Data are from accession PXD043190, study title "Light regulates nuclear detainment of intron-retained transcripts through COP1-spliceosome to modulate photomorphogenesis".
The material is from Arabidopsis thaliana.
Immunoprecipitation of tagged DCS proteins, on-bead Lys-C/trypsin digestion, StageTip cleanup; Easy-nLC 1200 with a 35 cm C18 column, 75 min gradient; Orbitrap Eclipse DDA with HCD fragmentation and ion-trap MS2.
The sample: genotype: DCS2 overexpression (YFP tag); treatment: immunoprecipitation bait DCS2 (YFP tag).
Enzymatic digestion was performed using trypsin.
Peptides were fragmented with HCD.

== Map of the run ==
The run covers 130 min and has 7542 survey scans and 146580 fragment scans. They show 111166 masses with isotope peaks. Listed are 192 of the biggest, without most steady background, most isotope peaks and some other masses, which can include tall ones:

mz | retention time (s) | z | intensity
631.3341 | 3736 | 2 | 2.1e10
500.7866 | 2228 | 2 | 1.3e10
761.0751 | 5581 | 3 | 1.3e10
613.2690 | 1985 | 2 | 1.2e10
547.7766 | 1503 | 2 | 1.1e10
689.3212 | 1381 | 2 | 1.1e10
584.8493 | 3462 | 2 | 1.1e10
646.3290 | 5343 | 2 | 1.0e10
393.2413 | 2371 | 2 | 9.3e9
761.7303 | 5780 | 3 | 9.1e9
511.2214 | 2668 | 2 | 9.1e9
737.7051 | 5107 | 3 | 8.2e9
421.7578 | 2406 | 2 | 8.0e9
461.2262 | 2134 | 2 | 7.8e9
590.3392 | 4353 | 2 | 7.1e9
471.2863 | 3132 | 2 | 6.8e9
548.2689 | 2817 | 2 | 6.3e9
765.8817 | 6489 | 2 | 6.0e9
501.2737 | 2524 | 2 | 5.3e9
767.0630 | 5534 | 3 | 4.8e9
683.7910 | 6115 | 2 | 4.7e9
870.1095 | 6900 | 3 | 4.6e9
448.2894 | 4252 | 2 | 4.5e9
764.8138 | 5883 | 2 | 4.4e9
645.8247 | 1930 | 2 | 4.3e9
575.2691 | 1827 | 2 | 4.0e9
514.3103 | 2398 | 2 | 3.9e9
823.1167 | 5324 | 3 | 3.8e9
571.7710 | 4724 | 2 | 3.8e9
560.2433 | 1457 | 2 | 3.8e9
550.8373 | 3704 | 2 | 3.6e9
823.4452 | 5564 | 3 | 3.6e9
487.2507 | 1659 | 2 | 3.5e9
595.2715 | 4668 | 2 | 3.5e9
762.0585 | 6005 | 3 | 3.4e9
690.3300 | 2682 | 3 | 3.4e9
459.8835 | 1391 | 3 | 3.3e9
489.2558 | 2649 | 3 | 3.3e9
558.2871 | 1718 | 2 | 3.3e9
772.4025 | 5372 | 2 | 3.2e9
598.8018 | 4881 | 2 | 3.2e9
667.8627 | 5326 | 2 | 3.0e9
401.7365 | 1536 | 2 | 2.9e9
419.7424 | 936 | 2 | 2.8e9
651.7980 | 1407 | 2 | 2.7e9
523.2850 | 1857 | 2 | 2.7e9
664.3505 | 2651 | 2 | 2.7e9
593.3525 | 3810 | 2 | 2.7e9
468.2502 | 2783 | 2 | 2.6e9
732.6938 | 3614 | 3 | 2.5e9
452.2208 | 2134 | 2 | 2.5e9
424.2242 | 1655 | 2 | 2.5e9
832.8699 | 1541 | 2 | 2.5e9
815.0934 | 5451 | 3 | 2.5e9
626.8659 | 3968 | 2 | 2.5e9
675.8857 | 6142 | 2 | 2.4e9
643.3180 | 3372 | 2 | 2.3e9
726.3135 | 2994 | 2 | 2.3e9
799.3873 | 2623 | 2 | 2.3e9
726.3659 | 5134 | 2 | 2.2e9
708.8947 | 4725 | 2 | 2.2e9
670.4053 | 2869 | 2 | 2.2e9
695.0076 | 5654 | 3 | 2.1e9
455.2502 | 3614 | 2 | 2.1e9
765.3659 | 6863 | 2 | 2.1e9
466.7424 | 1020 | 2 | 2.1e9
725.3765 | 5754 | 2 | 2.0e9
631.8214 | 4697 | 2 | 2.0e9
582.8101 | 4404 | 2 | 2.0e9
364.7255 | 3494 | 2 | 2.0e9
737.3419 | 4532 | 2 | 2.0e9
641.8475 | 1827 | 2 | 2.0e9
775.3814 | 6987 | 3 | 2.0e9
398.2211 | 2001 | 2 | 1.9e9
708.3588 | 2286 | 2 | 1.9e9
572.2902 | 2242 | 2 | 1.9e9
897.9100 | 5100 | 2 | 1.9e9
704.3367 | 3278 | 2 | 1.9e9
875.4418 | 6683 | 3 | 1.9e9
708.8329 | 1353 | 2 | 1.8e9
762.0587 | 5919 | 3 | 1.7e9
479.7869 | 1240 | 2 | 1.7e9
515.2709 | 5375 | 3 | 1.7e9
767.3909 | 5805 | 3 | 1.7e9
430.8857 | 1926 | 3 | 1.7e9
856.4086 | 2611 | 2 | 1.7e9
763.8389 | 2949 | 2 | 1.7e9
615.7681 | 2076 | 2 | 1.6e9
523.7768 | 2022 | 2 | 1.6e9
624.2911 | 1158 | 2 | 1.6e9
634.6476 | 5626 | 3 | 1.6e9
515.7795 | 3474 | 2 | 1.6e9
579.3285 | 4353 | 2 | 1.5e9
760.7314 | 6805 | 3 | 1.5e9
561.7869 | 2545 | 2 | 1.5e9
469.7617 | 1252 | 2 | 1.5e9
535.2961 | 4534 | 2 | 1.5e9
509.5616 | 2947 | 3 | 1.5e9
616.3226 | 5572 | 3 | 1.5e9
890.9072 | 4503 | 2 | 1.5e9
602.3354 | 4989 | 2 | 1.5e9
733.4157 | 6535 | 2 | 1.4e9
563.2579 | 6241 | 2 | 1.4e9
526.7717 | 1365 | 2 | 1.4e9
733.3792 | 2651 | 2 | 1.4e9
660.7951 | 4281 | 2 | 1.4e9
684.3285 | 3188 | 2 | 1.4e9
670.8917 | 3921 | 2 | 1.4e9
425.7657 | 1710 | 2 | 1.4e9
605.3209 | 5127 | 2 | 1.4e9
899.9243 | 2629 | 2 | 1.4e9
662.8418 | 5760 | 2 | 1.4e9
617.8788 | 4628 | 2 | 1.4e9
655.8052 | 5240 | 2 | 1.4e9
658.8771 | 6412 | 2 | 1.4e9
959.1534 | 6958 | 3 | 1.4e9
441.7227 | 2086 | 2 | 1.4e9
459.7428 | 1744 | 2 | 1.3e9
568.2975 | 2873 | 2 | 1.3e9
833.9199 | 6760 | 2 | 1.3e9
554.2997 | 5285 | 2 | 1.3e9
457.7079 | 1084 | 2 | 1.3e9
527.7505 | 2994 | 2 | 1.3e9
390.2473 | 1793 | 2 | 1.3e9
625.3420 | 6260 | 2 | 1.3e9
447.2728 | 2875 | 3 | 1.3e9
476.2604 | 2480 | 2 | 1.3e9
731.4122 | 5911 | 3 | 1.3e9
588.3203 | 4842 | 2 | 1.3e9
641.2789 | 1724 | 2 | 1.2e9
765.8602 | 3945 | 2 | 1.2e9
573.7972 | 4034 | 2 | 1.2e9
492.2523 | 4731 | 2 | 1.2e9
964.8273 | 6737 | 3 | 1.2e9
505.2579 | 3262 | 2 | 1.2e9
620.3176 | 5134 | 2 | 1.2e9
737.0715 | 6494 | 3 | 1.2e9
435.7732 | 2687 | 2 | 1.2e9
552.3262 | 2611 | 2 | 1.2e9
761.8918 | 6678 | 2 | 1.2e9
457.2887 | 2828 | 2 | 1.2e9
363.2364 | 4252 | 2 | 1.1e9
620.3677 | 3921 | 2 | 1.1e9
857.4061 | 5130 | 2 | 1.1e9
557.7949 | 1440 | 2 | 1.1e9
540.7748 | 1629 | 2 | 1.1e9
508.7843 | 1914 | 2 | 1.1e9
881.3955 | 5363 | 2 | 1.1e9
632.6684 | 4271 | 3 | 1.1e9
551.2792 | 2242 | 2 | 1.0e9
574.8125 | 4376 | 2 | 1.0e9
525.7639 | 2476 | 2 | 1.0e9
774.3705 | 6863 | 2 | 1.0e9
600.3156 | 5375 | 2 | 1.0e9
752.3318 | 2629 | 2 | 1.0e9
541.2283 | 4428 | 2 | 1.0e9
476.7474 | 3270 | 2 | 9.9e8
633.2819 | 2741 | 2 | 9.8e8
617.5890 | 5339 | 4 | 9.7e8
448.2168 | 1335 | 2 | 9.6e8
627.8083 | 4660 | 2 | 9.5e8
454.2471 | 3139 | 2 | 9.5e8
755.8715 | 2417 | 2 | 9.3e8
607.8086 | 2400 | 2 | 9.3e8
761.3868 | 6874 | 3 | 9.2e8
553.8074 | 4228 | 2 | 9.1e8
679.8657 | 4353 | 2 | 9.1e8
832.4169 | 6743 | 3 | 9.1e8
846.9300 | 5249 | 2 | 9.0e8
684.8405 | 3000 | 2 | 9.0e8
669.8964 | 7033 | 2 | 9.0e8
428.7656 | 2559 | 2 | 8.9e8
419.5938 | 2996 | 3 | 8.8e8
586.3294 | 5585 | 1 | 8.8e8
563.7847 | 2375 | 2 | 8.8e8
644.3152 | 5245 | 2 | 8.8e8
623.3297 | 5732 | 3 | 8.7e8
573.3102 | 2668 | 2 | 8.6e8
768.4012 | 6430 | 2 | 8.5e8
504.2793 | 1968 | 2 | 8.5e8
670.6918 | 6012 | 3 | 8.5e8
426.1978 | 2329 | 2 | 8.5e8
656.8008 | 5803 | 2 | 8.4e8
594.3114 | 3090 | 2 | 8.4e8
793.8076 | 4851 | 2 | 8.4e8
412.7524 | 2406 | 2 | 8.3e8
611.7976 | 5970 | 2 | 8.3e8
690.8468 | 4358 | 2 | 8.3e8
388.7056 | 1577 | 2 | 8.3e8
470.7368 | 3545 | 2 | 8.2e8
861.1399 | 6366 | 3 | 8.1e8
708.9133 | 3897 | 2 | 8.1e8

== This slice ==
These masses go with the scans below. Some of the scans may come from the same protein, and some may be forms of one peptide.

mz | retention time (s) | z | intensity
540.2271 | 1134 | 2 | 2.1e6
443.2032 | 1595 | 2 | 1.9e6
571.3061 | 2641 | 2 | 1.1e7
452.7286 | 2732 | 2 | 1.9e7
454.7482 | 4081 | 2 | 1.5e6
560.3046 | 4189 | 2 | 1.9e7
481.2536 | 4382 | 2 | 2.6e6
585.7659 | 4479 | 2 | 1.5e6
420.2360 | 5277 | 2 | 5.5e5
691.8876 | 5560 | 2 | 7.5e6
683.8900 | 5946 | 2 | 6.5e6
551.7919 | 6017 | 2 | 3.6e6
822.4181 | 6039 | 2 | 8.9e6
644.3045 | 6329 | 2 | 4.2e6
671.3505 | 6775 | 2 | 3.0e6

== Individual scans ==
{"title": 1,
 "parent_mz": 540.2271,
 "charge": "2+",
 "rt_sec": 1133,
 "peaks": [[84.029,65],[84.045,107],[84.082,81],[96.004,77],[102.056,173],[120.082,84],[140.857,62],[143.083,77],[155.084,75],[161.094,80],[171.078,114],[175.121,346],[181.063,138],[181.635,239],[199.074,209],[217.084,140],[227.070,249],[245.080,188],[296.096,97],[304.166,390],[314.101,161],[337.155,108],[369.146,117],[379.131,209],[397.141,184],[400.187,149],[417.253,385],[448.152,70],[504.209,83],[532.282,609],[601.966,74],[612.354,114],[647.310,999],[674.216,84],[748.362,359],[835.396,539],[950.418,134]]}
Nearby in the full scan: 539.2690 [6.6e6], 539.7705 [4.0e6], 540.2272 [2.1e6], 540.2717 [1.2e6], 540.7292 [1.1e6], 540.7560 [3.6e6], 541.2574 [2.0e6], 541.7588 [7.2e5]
Identified fragments: y1 +R (175.12) | y2 +E (304.17) | y3 +I (417.25) | y4 +D (532.28) | y5 +D (647.31) | y6 +T (748.36) | y7 +S (835.40) | y8 +D (950.42) | b2 +ED (245.08) | b2-H2O (227.07) | b3-H2O (314.10) | a1 (102.06) | a2 (217.08) | Imm-E-H2O (84.05)
Best match: EDSTDDIER
How sure: secure

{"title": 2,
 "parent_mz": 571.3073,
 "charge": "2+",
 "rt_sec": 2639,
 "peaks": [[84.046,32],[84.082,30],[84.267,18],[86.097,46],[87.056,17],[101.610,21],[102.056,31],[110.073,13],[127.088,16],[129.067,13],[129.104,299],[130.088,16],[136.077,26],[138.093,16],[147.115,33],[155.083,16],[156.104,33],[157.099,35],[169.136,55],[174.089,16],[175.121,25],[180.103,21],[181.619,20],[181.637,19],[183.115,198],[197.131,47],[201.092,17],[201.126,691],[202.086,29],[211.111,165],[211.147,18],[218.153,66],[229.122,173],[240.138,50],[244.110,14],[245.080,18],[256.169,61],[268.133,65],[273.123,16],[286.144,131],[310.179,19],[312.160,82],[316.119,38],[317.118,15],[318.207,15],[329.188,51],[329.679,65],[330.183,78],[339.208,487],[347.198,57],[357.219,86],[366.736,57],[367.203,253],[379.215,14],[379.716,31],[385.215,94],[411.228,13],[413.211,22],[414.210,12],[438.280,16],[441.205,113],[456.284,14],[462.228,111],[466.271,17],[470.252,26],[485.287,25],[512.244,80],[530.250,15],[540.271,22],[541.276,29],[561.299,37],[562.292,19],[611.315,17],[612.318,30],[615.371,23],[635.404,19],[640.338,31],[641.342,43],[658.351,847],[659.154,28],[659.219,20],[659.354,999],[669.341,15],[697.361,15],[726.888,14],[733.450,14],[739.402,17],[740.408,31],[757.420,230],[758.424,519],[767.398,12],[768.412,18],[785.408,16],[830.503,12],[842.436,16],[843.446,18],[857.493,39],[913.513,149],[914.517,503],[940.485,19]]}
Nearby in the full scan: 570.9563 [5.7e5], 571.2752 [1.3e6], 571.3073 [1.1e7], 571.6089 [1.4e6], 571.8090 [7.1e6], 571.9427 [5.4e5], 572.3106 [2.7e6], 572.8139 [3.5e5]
Identified fragments: y1 +K (147.12) | y2 +A (218.15) | y3 +E (347.20) | y4 +D (462.23) | y5 +V (561.30) | y6 +P (658.35) | y6 2+ (329.68) | y7 +V (757.42) | y7 2+ (379.22) | y9 +GV (913.51) | b2 +EV (229.12) | b3 +G (286.14) | b4 +V (385.22) | y1-H2O (129.10) | y1-NH3 (130.09) | y3-H2O (329.19) | y6-H2O (640.34) | b2-H2O (211.11) | b3-H2O (268.13) | b4-H2O (367.20) | b5-H2O (466.27) | a1 (102.06) | a2 (201.13) | a4 (357.22) | int(VG) (157.10) | int(VP-CO) (169.14) | int(VP) (197.13) | int(EA) (201.09) | int(DE) (245.08) | int(VGV) (256.17) | int(PVD) (312.16) | int(DEA) (316.12) | int(VPVD) (411.23) | int(PVDE) (441.21) | int(PVDEA) (512.24) | Imm-E-H2O (84.05) | Imm-K-NH3 (84.08)
Best match: EVGVVPVDEAK
How sure: secure

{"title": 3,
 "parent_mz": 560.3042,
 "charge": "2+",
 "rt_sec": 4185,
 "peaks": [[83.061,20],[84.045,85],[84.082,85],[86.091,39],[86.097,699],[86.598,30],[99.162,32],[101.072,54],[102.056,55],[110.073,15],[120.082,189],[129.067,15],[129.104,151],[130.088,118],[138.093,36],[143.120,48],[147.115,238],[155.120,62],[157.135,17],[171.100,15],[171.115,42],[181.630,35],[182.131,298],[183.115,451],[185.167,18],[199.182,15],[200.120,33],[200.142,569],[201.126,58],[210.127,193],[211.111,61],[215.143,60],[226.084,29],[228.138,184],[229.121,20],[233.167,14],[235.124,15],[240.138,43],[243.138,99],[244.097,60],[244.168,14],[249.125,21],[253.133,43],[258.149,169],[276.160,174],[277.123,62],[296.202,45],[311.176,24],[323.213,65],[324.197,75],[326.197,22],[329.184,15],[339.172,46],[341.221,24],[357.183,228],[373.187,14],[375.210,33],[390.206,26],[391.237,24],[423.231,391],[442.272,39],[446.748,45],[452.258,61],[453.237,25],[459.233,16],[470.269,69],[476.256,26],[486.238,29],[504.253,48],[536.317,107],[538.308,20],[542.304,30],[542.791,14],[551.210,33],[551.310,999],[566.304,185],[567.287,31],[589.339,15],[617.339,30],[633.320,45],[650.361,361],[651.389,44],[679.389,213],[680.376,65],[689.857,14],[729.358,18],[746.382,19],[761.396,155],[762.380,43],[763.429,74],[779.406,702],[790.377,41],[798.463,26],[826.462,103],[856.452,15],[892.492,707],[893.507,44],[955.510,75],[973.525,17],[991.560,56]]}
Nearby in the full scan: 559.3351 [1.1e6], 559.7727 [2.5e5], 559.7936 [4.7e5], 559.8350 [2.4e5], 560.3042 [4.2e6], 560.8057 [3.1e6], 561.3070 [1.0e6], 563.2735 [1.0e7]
Identified fragments: y1 +K (147.12) | y2 +E (276.16) | y3 +F (423.23) | y4 +I (536.32) | y5 +N (650.36) | y6 +E (779.41) | y6 2+ (390.21) | y7 +I (892.49) | y7 2+ (446.75) | y8 +V (991.56) | b2 +QV (228.14) | b3 +I (341.22) | b4 +E (470.27) | y1-H2O (129.10) | y1-NH3 (130.09) | y2-H2O (258.15) | y6-H2O (761.40) | y6-NH3 (762.38) | b2-H2O (210.13) | b2-NH3 (211.11) | b3-H2O (323.21) | b3-NH3 (324.20) | b4-H2O (452.26) | b4-NH3 (453.24) | b5-H2O (566.30) | b5-NH3 (567.29) | b6-H2O (679.39) | b6-NH3 (680.38) | b7-H2O (826.46) | b8-H2O (955.51) | a1 (101.07) | a2 (200.14) | a4 (442.27) | parent-H2O 2+ (551.31) | int(IE-CO) (215.14) | int(EN-H2O) (226.08) | int(IE) (243.14) | int(EN) (244.10) | int(FE-CO) (249.13) | int(FE) (277.12) | int(IEN-H2O) (339.17) | int(IEN) (357.18) | int(NIF) (375.21) | int(ENIF) (504.25) | Imm-E-H2O (84.05) | Imm-K-NH3 (84.08) | Imm-L/I (86.10) | Imm-E (102.06) | Imm-F (120.08)
Best match: QVIENIFEK
How sure: secure

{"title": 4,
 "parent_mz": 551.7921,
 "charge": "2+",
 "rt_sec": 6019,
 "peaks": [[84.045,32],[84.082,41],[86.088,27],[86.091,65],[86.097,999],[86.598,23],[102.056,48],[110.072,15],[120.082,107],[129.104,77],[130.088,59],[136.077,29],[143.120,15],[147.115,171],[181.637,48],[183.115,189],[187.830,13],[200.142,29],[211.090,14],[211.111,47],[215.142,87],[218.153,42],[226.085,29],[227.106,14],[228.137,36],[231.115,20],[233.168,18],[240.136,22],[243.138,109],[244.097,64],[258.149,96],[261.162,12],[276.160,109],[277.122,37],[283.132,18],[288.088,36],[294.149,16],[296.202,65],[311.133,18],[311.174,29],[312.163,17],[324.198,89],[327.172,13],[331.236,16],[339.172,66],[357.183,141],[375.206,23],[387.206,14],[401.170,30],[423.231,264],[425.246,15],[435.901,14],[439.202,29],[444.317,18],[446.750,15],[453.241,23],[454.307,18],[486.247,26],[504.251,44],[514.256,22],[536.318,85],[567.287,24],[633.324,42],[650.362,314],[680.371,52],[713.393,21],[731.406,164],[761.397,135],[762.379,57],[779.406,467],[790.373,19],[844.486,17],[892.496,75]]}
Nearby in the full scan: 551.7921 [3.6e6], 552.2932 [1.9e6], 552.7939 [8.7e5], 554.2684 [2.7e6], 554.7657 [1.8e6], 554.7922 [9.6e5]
Against scan 3, this peptide measures about 17.02 Da lighter. Recurring here: that scan's y1, y2, y3, y4, y5, y6, y7 and y7 2+. Shifted by that mass: scan 3's b2 to 211.11, b3 to 324.20, b4 to 453.24.
Identified fragments: y1 +K (147.12) | y2 +E (276.16) | y3 +F (423.23) | y4 +I (536.32) | y5 +N (650.36) | y6 +E (779.41) | y7 +I (892.50) | y7 2+ (446.75) | b2 +[Gln->pyro-Glu]-QV (211.11) | b3 +I (324.20) | b4 +E (453.24) | b5 +N (567.29) | b6 +I (680.37) | y1-H2O (129.10) | y1-NH3 (130.09) | y2-H2O (258.15) | y6-H2O (761.40) | y6-NH3 (762.38) | a1 (84.05) | a2 (183.12) | a3 (296.20) | a4 (425.25) | int(NI-CO) (200.14) | int(IE-CO) (215.14) | int(EN-H2O) (226.09) | int(NI) (228.14) | int(IF-CO) (233.17) | int(IE) (243.14) | int(EN) (244.10) | int(IF) (261.16) | int(FE) (277.12) | int(IEN-H2O) (339.17) | int(IEN) (357.18) | int(NIF) (375.21) | int(ENIF) (504.25) | Imm-K-NH3 (84.08) | Imm-L/I (86.10) | Imm-E (102.06) | Imm-F (120.08)
Best match: [Gln->pyro-Glu]-QVIENIFEK
How sure: secure

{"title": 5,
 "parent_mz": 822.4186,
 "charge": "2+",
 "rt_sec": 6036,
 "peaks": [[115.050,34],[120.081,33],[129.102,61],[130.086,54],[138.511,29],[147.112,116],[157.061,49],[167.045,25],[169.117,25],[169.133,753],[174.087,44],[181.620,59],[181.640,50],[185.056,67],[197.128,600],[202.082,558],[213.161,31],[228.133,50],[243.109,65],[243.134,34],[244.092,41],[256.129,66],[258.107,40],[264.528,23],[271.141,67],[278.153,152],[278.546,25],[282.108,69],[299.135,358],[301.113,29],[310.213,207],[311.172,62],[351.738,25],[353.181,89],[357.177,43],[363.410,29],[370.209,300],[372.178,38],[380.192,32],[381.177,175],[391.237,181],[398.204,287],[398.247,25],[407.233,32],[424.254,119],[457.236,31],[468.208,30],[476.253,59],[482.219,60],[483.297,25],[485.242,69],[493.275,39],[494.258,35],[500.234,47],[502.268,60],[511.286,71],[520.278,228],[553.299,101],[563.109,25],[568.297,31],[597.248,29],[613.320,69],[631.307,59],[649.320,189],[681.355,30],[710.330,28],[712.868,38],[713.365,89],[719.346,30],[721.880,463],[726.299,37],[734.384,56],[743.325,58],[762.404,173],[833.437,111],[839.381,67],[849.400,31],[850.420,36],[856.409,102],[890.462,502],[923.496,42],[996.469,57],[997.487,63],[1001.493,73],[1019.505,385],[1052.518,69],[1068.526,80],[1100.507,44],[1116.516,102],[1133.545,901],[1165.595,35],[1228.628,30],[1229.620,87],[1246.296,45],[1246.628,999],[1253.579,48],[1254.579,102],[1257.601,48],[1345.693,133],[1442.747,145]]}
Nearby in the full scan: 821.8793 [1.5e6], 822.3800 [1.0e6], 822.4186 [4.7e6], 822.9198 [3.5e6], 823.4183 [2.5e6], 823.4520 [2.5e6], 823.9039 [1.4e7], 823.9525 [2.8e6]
Identified fragments: y1 +K (147.11) | y2 +M (278.15) | y3 +L (391.24) | y4 +E (520.28) | y5 +E (649.32) | y6 +L (762.40) | y7 +A (833.44) | y8 +G (890.46) | y9 +E (1019.51) | y10 +N (1133.55) | y11 +L (1246.63) | y12 +V (1345.69) | y13 +P (1442.75) | y13 2+ (721.88) | b2 +SN (202.08) | b3 +P (299.14) | b4 +V (398.20) | b5 +L (511.29) | y1-H2O (129.10) | y1-NH3 (130.09) | y4-H2O (502.27) | y5-H2O (631.31) | y9-H2O (1001.49) | y10-NH3 (1116.52) | y11-H2O (1228.63) | y13-H2O 2+ (712.87) | y13-NH3 2+ (713.37) | b2-NH3 (185.06) | b3-NH3 (282.11) | b4-H2O (380.19) | b4-NH3 (381.18) | b5-H2O (493.28) | b5-NH3 (494.26) | a2 (174.09) | a3 (271.14) | a4 (370.21) | int(PV-CO) (169.13) | int(PV) (197.13) | int(VL) (213.16) | int(LN) (228.13) | int(LE) (243.13) | int(NE) (244.09) | int(EGA) (258.11) | int(NEG) (301.11) | int(PVL) (310.21) | int(NPV) (311.17) | int(LNE) (357.18) | int(LEE) (372.18) | int(NPVL) (424.25) | int(PVLNE) (553.30)
Best match: SNPVLNEGALEELMK
How sure: secure

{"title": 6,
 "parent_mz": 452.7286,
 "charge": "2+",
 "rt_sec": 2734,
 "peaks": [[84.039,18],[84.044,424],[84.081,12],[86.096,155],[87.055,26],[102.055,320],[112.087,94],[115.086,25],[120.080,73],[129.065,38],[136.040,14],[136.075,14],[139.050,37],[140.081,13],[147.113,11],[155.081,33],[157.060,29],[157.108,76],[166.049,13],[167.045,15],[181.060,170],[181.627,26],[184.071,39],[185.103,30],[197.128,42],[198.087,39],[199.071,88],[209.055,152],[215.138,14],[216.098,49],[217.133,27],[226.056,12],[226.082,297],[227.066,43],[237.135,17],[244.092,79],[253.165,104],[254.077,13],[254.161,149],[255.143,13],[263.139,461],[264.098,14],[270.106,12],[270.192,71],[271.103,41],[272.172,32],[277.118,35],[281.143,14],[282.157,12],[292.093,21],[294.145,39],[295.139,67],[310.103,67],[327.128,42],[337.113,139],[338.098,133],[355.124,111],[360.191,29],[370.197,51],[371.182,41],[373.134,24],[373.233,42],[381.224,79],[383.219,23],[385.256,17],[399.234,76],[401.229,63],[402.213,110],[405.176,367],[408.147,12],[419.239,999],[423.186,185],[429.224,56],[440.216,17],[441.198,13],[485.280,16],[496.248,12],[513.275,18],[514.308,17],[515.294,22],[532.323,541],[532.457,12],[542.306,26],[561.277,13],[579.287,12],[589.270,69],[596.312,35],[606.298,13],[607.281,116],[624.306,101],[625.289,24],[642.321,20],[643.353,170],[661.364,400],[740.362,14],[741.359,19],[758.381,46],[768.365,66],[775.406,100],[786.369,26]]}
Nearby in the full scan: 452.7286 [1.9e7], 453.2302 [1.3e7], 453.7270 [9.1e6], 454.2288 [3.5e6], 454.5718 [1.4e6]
Identified fragments: y2 +PF (263.14) | y3 +R (419.24) | y4 +I (532.32) | y5 +E (661.36) | y6 +N (775.41) | b2 +EN (244.09) | b3 +E (373.13) | b5 +IR (642.32) | y3-H2O (401.23) | y3-NH3 (402.21) | y4-H2O (514.31) | y4-NH3 (515.29) | y5-H2O (643.35) | y6-NH3 (758.38) | b2-H2O (226.08) | b2-NH3 (227.07) | b3-H2O (355.12) | b5-H2O (624.31) | b5-NH3 (625.29) | a1 (102.06) | a2 (216.10) | int(RP) (254.16) | int(IR) (270.19) | int(EIR-H2O) (381.22) | int(EIR) (399.23) | int(NEIR) (513.28) | Imm-E-H2O (84.04) | Imm-L/I (86.10) | Imm-N (87.06) | Imm-R-NH3 (112.09) | Imm-F (120.08)
Best match: ENEIRPF
How sure: secure

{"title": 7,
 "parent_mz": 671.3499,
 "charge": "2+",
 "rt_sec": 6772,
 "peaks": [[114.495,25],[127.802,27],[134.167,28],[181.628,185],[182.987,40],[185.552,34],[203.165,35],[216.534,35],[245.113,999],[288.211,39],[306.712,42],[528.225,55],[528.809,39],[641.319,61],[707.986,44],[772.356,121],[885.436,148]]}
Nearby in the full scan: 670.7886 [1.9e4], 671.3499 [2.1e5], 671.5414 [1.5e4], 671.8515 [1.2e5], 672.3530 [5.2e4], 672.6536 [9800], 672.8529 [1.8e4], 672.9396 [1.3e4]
Identified fragments: y2 +PE (245.11) | b5 (528.23) | b6 +L (641.32) | b7 +M (772.36) | b8 +I (885.44)
Best match: TPEEALMILVPE
How sure: probable

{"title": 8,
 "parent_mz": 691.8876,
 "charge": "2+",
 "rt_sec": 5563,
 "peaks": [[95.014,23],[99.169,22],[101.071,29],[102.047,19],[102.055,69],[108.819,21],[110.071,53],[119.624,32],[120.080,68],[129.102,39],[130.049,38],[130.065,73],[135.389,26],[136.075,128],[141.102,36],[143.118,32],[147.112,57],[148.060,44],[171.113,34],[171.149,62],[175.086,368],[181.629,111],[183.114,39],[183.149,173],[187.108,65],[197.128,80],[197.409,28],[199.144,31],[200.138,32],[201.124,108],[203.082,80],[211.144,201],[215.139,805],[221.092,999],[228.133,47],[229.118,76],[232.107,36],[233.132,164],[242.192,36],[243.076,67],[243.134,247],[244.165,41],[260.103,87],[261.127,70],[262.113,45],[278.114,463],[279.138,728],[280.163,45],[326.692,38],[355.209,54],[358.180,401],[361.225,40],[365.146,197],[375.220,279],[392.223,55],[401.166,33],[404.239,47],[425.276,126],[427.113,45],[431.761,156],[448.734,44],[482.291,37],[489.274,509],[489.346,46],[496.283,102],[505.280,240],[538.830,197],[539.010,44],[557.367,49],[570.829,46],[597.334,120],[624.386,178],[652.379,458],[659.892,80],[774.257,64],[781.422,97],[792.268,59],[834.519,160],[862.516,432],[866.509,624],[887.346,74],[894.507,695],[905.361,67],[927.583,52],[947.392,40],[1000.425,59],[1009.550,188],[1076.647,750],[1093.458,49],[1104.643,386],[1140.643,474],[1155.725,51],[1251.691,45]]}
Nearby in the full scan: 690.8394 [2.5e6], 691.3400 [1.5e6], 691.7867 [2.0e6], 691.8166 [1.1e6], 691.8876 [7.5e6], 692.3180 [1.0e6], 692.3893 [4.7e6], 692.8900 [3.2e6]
Identified fragments: y2 +M[Oxidation]L (279.14) | y3 +I (392.22) | y4 +P (489.27) | y10 (1140.64) | y10 2+ (570.83) | b2 +LE (243.13) | b5 +PTR (597.33) | b7 +PS (781.42) | b8 +I (894.51) | b9 2+ +P (496.28) | b10 +I (1104.64) | b11 +M[Oxidation] (1251.69) | y2-H2O (261.13) | y4-CH4SO (425.28) | y10-CH4SO 2+ (538.83) | a2 (215.14) | a8 (866.51) | a10 (1076.65) | parent-CH4SO 2+ (659.89) | int(PTR) (355.21) | int(PIM[Oxidation]) (358.18) | int(PTRPSI) (652.38) | Imm-E (102.06)
Best match: LEPTRPSIPIM[Oxidation]L
How sure: secure

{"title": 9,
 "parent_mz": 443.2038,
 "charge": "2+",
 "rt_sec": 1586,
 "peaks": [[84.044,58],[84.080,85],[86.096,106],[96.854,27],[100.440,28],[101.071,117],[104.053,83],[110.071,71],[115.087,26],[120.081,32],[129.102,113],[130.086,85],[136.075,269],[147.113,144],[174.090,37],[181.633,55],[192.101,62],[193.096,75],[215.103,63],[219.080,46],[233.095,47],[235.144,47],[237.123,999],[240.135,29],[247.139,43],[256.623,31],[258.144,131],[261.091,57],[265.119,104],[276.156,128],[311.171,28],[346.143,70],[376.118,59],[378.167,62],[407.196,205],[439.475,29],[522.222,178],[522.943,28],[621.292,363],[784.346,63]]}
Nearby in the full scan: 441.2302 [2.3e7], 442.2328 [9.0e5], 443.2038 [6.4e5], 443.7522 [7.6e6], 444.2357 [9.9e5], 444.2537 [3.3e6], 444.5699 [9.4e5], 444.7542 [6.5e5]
Identified fragments: y1 +K (147.11) | y2 +E (276.16) | y3 +M (407.20) | y4 +D (522.22) | y5 +V (621.29) | b2 +TY (265.12) | y1-H2O (129.10) | y1-NH3 (130.09) | y2-H2O (258.14) | a2 (237.12) | int(VD) (215.10) | int(ME-CO) (233.10) | int(ME) (261.09) | int(VDM) (346.14) | int(DME) (376.12) | int(YVD) (378.17) | Imm-E-H2O (84.04) | Imm-K-NH3 (84.08) | Imm-M (104.05) | Imm-Y (136.08)
Best match: TYVDMEK
How sure: secure

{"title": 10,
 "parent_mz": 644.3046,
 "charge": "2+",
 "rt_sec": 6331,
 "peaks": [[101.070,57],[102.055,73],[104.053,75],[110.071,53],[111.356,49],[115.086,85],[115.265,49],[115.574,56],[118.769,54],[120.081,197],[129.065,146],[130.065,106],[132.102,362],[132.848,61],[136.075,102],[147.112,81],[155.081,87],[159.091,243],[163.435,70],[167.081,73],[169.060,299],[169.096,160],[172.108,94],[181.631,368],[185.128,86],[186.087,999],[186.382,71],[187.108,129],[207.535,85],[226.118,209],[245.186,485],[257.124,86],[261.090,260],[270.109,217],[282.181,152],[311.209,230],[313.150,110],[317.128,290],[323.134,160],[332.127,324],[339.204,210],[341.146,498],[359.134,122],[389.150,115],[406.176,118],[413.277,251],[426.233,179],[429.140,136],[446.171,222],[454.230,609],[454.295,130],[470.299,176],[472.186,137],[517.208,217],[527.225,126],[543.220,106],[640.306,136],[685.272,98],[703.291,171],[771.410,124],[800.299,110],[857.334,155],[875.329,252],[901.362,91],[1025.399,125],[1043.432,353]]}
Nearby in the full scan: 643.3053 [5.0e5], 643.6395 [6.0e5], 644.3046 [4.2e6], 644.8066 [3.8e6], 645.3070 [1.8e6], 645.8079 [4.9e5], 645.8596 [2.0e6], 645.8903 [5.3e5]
Identified fragments: y1 +L (132.10) | y2 +L (245.19) | y4 +PA (413.28) | y5 +G (470.30) | y7 +WD (771.41) | b2 +GQ (186.09) | b3 +M (317.13) | b4 +E (446.17) | b5 +A (517.21) | b6 +W (703.29) | b8 +DG (875.33) | b10 +PA (1043.43) | b2-NH3 (169.06) | b4-NH3 (429.14) | b6-H2O (685.27) | b7-H2O (800.30) | b8-H2O (857.33) | int(GP) (155.08) | int(PA) (169.10) | int(AL) (185.13) | int(GPA) (226.12) | int(ME) (261.09) | int(DGP) (270.11) | int(PAL) (282.18) | int(MEA) (332.13) | int(GPAL) (339.20) | int(DGPA) (341.15) | int(WDG) (359.13) | int(QME) (389.15) | Imm-Q (101.07) | Imm-E (102.06) | Imm-M (104.05) | Imm-W (159.09)
Best match: GQMEAWDGPALL
How sure: secure

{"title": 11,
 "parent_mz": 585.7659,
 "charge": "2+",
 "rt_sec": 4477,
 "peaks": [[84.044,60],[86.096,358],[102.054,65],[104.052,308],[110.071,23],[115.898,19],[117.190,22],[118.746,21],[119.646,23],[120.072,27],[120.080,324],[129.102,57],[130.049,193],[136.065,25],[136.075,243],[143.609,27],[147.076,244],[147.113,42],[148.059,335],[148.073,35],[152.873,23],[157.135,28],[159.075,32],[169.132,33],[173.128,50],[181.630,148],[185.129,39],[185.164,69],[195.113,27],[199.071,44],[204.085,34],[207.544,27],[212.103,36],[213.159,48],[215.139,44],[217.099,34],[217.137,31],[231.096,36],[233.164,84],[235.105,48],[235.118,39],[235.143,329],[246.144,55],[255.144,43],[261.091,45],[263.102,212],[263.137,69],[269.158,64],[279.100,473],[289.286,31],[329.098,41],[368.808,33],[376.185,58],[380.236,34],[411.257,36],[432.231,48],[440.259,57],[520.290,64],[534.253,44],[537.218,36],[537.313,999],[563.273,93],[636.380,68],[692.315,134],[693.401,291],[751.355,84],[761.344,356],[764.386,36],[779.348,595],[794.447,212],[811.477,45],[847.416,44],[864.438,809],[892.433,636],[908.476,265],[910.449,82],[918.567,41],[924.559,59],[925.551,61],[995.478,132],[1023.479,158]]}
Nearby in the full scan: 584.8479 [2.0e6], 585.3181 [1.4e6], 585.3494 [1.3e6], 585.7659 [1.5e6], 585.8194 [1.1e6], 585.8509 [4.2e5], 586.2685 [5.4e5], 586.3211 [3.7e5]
Identified fragments: no ion series assigned
Best match: none found
Some peaks fit a peptide that may have been co-isolated: FDLTGVPPAPR, 2+, precursor 585.32. Ions: b2 (263.10) | b3 (376.19) | y4 (440.26) | b5 (534.25) | y5 (537.31) | y6 (636.38) | y7 (693.40) | y8 (794.45)

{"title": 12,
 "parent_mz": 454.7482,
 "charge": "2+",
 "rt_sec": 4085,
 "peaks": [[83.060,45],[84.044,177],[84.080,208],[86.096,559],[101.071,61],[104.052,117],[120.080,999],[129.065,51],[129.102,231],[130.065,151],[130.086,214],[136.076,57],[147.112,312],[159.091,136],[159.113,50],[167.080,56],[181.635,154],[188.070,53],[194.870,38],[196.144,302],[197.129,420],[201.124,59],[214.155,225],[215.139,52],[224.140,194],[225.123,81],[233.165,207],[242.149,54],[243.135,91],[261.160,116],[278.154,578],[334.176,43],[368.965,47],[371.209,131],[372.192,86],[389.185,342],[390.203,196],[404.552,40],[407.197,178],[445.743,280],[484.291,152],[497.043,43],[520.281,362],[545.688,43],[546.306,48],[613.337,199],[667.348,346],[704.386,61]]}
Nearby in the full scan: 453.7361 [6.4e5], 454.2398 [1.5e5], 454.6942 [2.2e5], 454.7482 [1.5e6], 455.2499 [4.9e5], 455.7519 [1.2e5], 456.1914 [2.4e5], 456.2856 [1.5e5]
Identified fragments: y1 +K (147.11) | y2 +M (278.15) | y3 +E (407.20) | y4 +L (520.28) | y5 +F (667.35) | y5 2+ (334.18) | b2 +QL (242.15) | y1-H2O (129.10) | y1-NH3 (130.09) | y3-H2O (389.19) | b2-H2O (224.14) | b2-NH3 (225.12) | b3-H2O (371.21) | b3-NH3 (372.19) | b4-H2O (484.29) | b5-H2O (613.34) | a1 (101.07) | a2 (214.16) | parent-H2O 2+ (445.74) | int(LE-CO) (215.14) | int(LF-CO) (233.17) | int(LE) (243.14) | int(LF) (261.16) | int(FLE) (390.20) | Imm-E-H2O (84.04) | Imm-K-NH3 (84.08) | Imm-L/I (86.10) | Imm-M (104.05) | Imm-F (120.08)
Best match: QLFLEMK
How sure: probable

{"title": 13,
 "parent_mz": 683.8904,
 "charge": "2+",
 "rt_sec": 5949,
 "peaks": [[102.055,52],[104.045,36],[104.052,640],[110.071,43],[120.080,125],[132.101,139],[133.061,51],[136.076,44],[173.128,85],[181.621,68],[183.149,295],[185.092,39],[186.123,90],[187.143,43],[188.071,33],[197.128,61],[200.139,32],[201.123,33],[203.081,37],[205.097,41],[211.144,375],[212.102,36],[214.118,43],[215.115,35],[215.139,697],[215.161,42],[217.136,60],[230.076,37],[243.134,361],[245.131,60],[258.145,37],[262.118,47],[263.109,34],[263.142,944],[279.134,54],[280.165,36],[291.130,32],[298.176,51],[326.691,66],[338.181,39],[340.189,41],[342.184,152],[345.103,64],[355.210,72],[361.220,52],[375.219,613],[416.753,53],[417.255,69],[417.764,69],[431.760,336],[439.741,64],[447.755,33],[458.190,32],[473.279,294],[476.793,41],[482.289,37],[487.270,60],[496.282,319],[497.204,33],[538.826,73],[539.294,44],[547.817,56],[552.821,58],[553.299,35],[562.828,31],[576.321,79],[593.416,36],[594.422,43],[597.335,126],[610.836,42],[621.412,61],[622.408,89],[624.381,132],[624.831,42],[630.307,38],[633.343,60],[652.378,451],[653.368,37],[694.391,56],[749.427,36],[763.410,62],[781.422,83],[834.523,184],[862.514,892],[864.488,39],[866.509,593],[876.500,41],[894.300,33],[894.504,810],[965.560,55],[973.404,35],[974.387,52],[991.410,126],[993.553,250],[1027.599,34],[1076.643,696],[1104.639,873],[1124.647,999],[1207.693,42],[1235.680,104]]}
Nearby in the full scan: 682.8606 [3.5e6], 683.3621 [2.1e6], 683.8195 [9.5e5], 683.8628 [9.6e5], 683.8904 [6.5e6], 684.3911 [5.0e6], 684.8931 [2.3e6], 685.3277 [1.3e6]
Relative to scan 8, this peptide measures about 15.99 Da lighter. Recurring here: scan 8's b2, b5, b7, b8, b9 2+ and b10. Moved by the same mass, divided by the ion's charge: scan 8's b11 to 1235.68, y2 to 263.14, y4 to 473.28, y10 to 1124.65, y10 2+ to 562.83.
Identified fragments: y1 +L (132.10) | y2 +M (263.14) | y4 +PI (473.28) | y9 (1027.60) | y10 +P (1124.65) | y10 2+ (562.83) | b2 +LE (243.13) | b3 +P (340.19) | b5 +TR (597.34) | b6 +P (694.39) | b7 +S (781.42) | b8 +I (894.50) | b8 2+ (447.76) | b9 2+ +P (496.28) | b10 +I (1104.64) | b10 2+ (552.82) | b11 +M (1235.68) | y2-H2O (245.13) | b7-H2O (763.41) | b8-H2O (876.50) | a2 (215.14) | a8 (866.51) | a10 (1076.64) | a11 (1207.69) | int(SI-CO) (173.13) | int(IP-CO) (183.15) | int(PS) (185.09) | int(SI) (201.12) | int(IP) (211.14) | int(PSI-H2O) (280.17) | int(PSI) (298.18) | int(PIM) (342.18) | int(PTR) (355.21) | int(PTRPS) (539.29) | int(PTRPSI) (652.38) | Imm-E (102.06) | Imm-M (104.05)
Best match: LEPTRPSIPIML
How sure: secure

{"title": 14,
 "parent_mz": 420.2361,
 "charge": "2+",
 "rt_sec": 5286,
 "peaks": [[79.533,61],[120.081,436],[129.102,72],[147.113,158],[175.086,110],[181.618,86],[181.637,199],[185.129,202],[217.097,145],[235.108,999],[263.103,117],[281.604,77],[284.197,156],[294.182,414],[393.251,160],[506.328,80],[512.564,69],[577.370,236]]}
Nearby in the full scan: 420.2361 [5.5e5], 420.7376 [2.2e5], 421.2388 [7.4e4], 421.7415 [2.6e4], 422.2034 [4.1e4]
Identified fragments: y1 +K (147.11) | y2 +F (294.18) | y3 +V (393.25) | y5 +AL (577.37) | b2 +DF (263.10) | y1-H2O (129.10) | a2 (235.11) | int(AL) (185.13) | int(ALV) (284.20) | Imm-F (120.08)
Best match: DFALVFK
How sure: secure

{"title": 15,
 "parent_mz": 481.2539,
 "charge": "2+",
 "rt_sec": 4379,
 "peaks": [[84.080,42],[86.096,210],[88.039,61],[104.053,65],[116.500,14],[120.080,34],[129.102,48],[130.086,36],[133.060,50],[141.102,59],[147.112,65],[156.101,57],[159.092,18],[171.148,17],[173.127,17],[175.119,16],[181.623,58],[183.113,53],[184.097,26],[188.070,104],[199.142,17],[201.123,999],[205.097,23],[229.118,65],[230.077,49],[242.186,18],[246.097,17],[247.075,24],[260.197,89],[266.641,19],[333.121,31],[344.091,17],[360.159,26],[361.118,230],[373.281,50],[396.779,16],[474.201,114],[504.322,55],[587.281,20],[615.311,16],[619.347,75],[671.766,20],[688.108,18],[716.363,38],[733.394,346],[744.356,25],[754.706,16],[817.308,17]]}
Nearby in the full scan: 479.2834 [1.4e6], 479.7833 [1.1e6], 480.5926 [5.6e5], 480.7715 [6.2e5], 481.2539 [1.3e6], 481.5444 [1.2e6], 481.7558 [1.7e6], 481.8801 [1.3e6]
Identified fragments: y1 +K (147.11) | y2 +L (260.20) | y3 +L (373.28) | y4 +M (504.32) | y5 +D (619.35) | y6 +N (733.39) | b2 +DI (229.12) | y1-H2O (129.10) | y1-NH3 (130.09) | y2-H2O (242.19) | y6-NH3 (716.36) | a1 (88.04) | a2 (201.12) | int(ND) (230.08) | int(DM) (247.08) | int(DML) (360.16) | int(NDM) (361.12) | int(INDM) (474.20) | Imm-K-NH3 (84.08) | Imm-L/I (86.10) | Imm-M (104.05)
Best match: DINDMLLK
How sure: secure

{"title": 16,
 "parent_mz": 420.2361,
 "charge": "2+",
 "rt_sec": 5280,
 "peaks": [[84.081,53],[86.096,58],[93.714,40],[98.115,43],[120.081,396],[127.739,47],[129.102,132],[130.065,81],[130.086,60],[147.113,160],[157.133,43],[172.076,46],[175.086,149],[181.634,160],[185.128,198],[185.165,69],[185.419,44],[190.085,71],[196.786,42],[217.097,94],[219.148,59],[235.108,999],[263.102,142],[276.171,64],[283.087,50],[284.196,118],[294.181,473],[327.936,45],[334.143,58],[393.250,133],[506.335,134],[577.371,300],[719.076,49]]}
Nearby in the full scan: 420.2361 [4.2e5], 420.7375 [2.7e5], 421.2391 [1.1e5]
Same precursor as scan 14 and at about the same time. The peaks in common include scan 14's b2, y1, y2, y3 and y5.
Identified fragments: y1 +K (147.11) | y2 +F (294.18) | y3 +V (393.25) | y4 +L (506.34) | y5 +A (577.37) | b2 +DF (263.10) | b3 +A (334.14) | y1-H2O (129.10) | y1-NH3 (130.09) | y2-H2O (276.17) | a2 (235.11) | int(AL-CO) (157.13) | int(AL) (185.13) | int(ALV) (284.20) | Imm-K-NH3 (84.08) | Imm-L/I (86.10) | Imm-F (120.08)
Best match: DFALVFK
How sure: secure

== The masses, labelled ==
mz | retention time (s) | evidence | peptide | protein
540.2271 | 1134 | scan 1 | EDSTDDIER | GLU1
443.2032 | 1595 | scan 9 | TYVDMEK | PTAC2
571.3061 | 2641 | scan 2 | EVGVVPVDEAK | GLU1
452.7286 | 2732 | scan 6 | ENEIRPF | GLU1
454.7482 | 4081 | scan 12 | QLFLEMK | PTAC2 (or a close relative)
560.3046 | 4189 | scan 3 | QVIENIFEK | GLU1
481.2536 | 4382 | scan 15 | DINDMLLK | PTAC2
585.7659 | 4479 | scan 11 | unassigned | -
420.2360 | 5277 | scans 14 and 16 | DFALVFK | PTAC2
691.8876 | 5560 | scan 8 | LEPTRPSIPIM[Oxidation]L | GLU1
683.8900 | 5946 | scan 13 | LEPTRPSIPIML | GLU1
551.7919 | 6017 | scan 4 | [Gln->pyro-Glu]-QVIENIFEK | GLU1
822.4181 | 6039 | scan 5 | SNPVLNEGALEELMK | GLU1
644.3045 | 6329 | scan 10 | GQMEAWDGPALL | GLU1
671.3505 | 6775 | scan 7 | TPEEALMILVPE | GLU1

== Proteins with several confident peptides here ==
- Scans 1, 2, 3, 4, 5, 6, 7, 8, 10 and 13: 8 peptides of Ferredoxin-dependent glutamate synthase 1, chloroplastic/mitochondrial (GLU1, Q9ZNZ7). These scans cover residues 196-204, 243-251, 366-372, 396-407, 431-442, 477-487, 651-665 and 719-730 of its 1622 residues.
- Scans 9, 12, 14, 15 and 16: 4 peptides of Pentatricopeptide repeat-containing protein At1g74850, chloroplastic (PTAC2, Q9S7Q2). These scans cover residues 107-113, 373-379, 549-555 and 733-740 of its 862 residues. 1 of the peptides could also come from a close relative.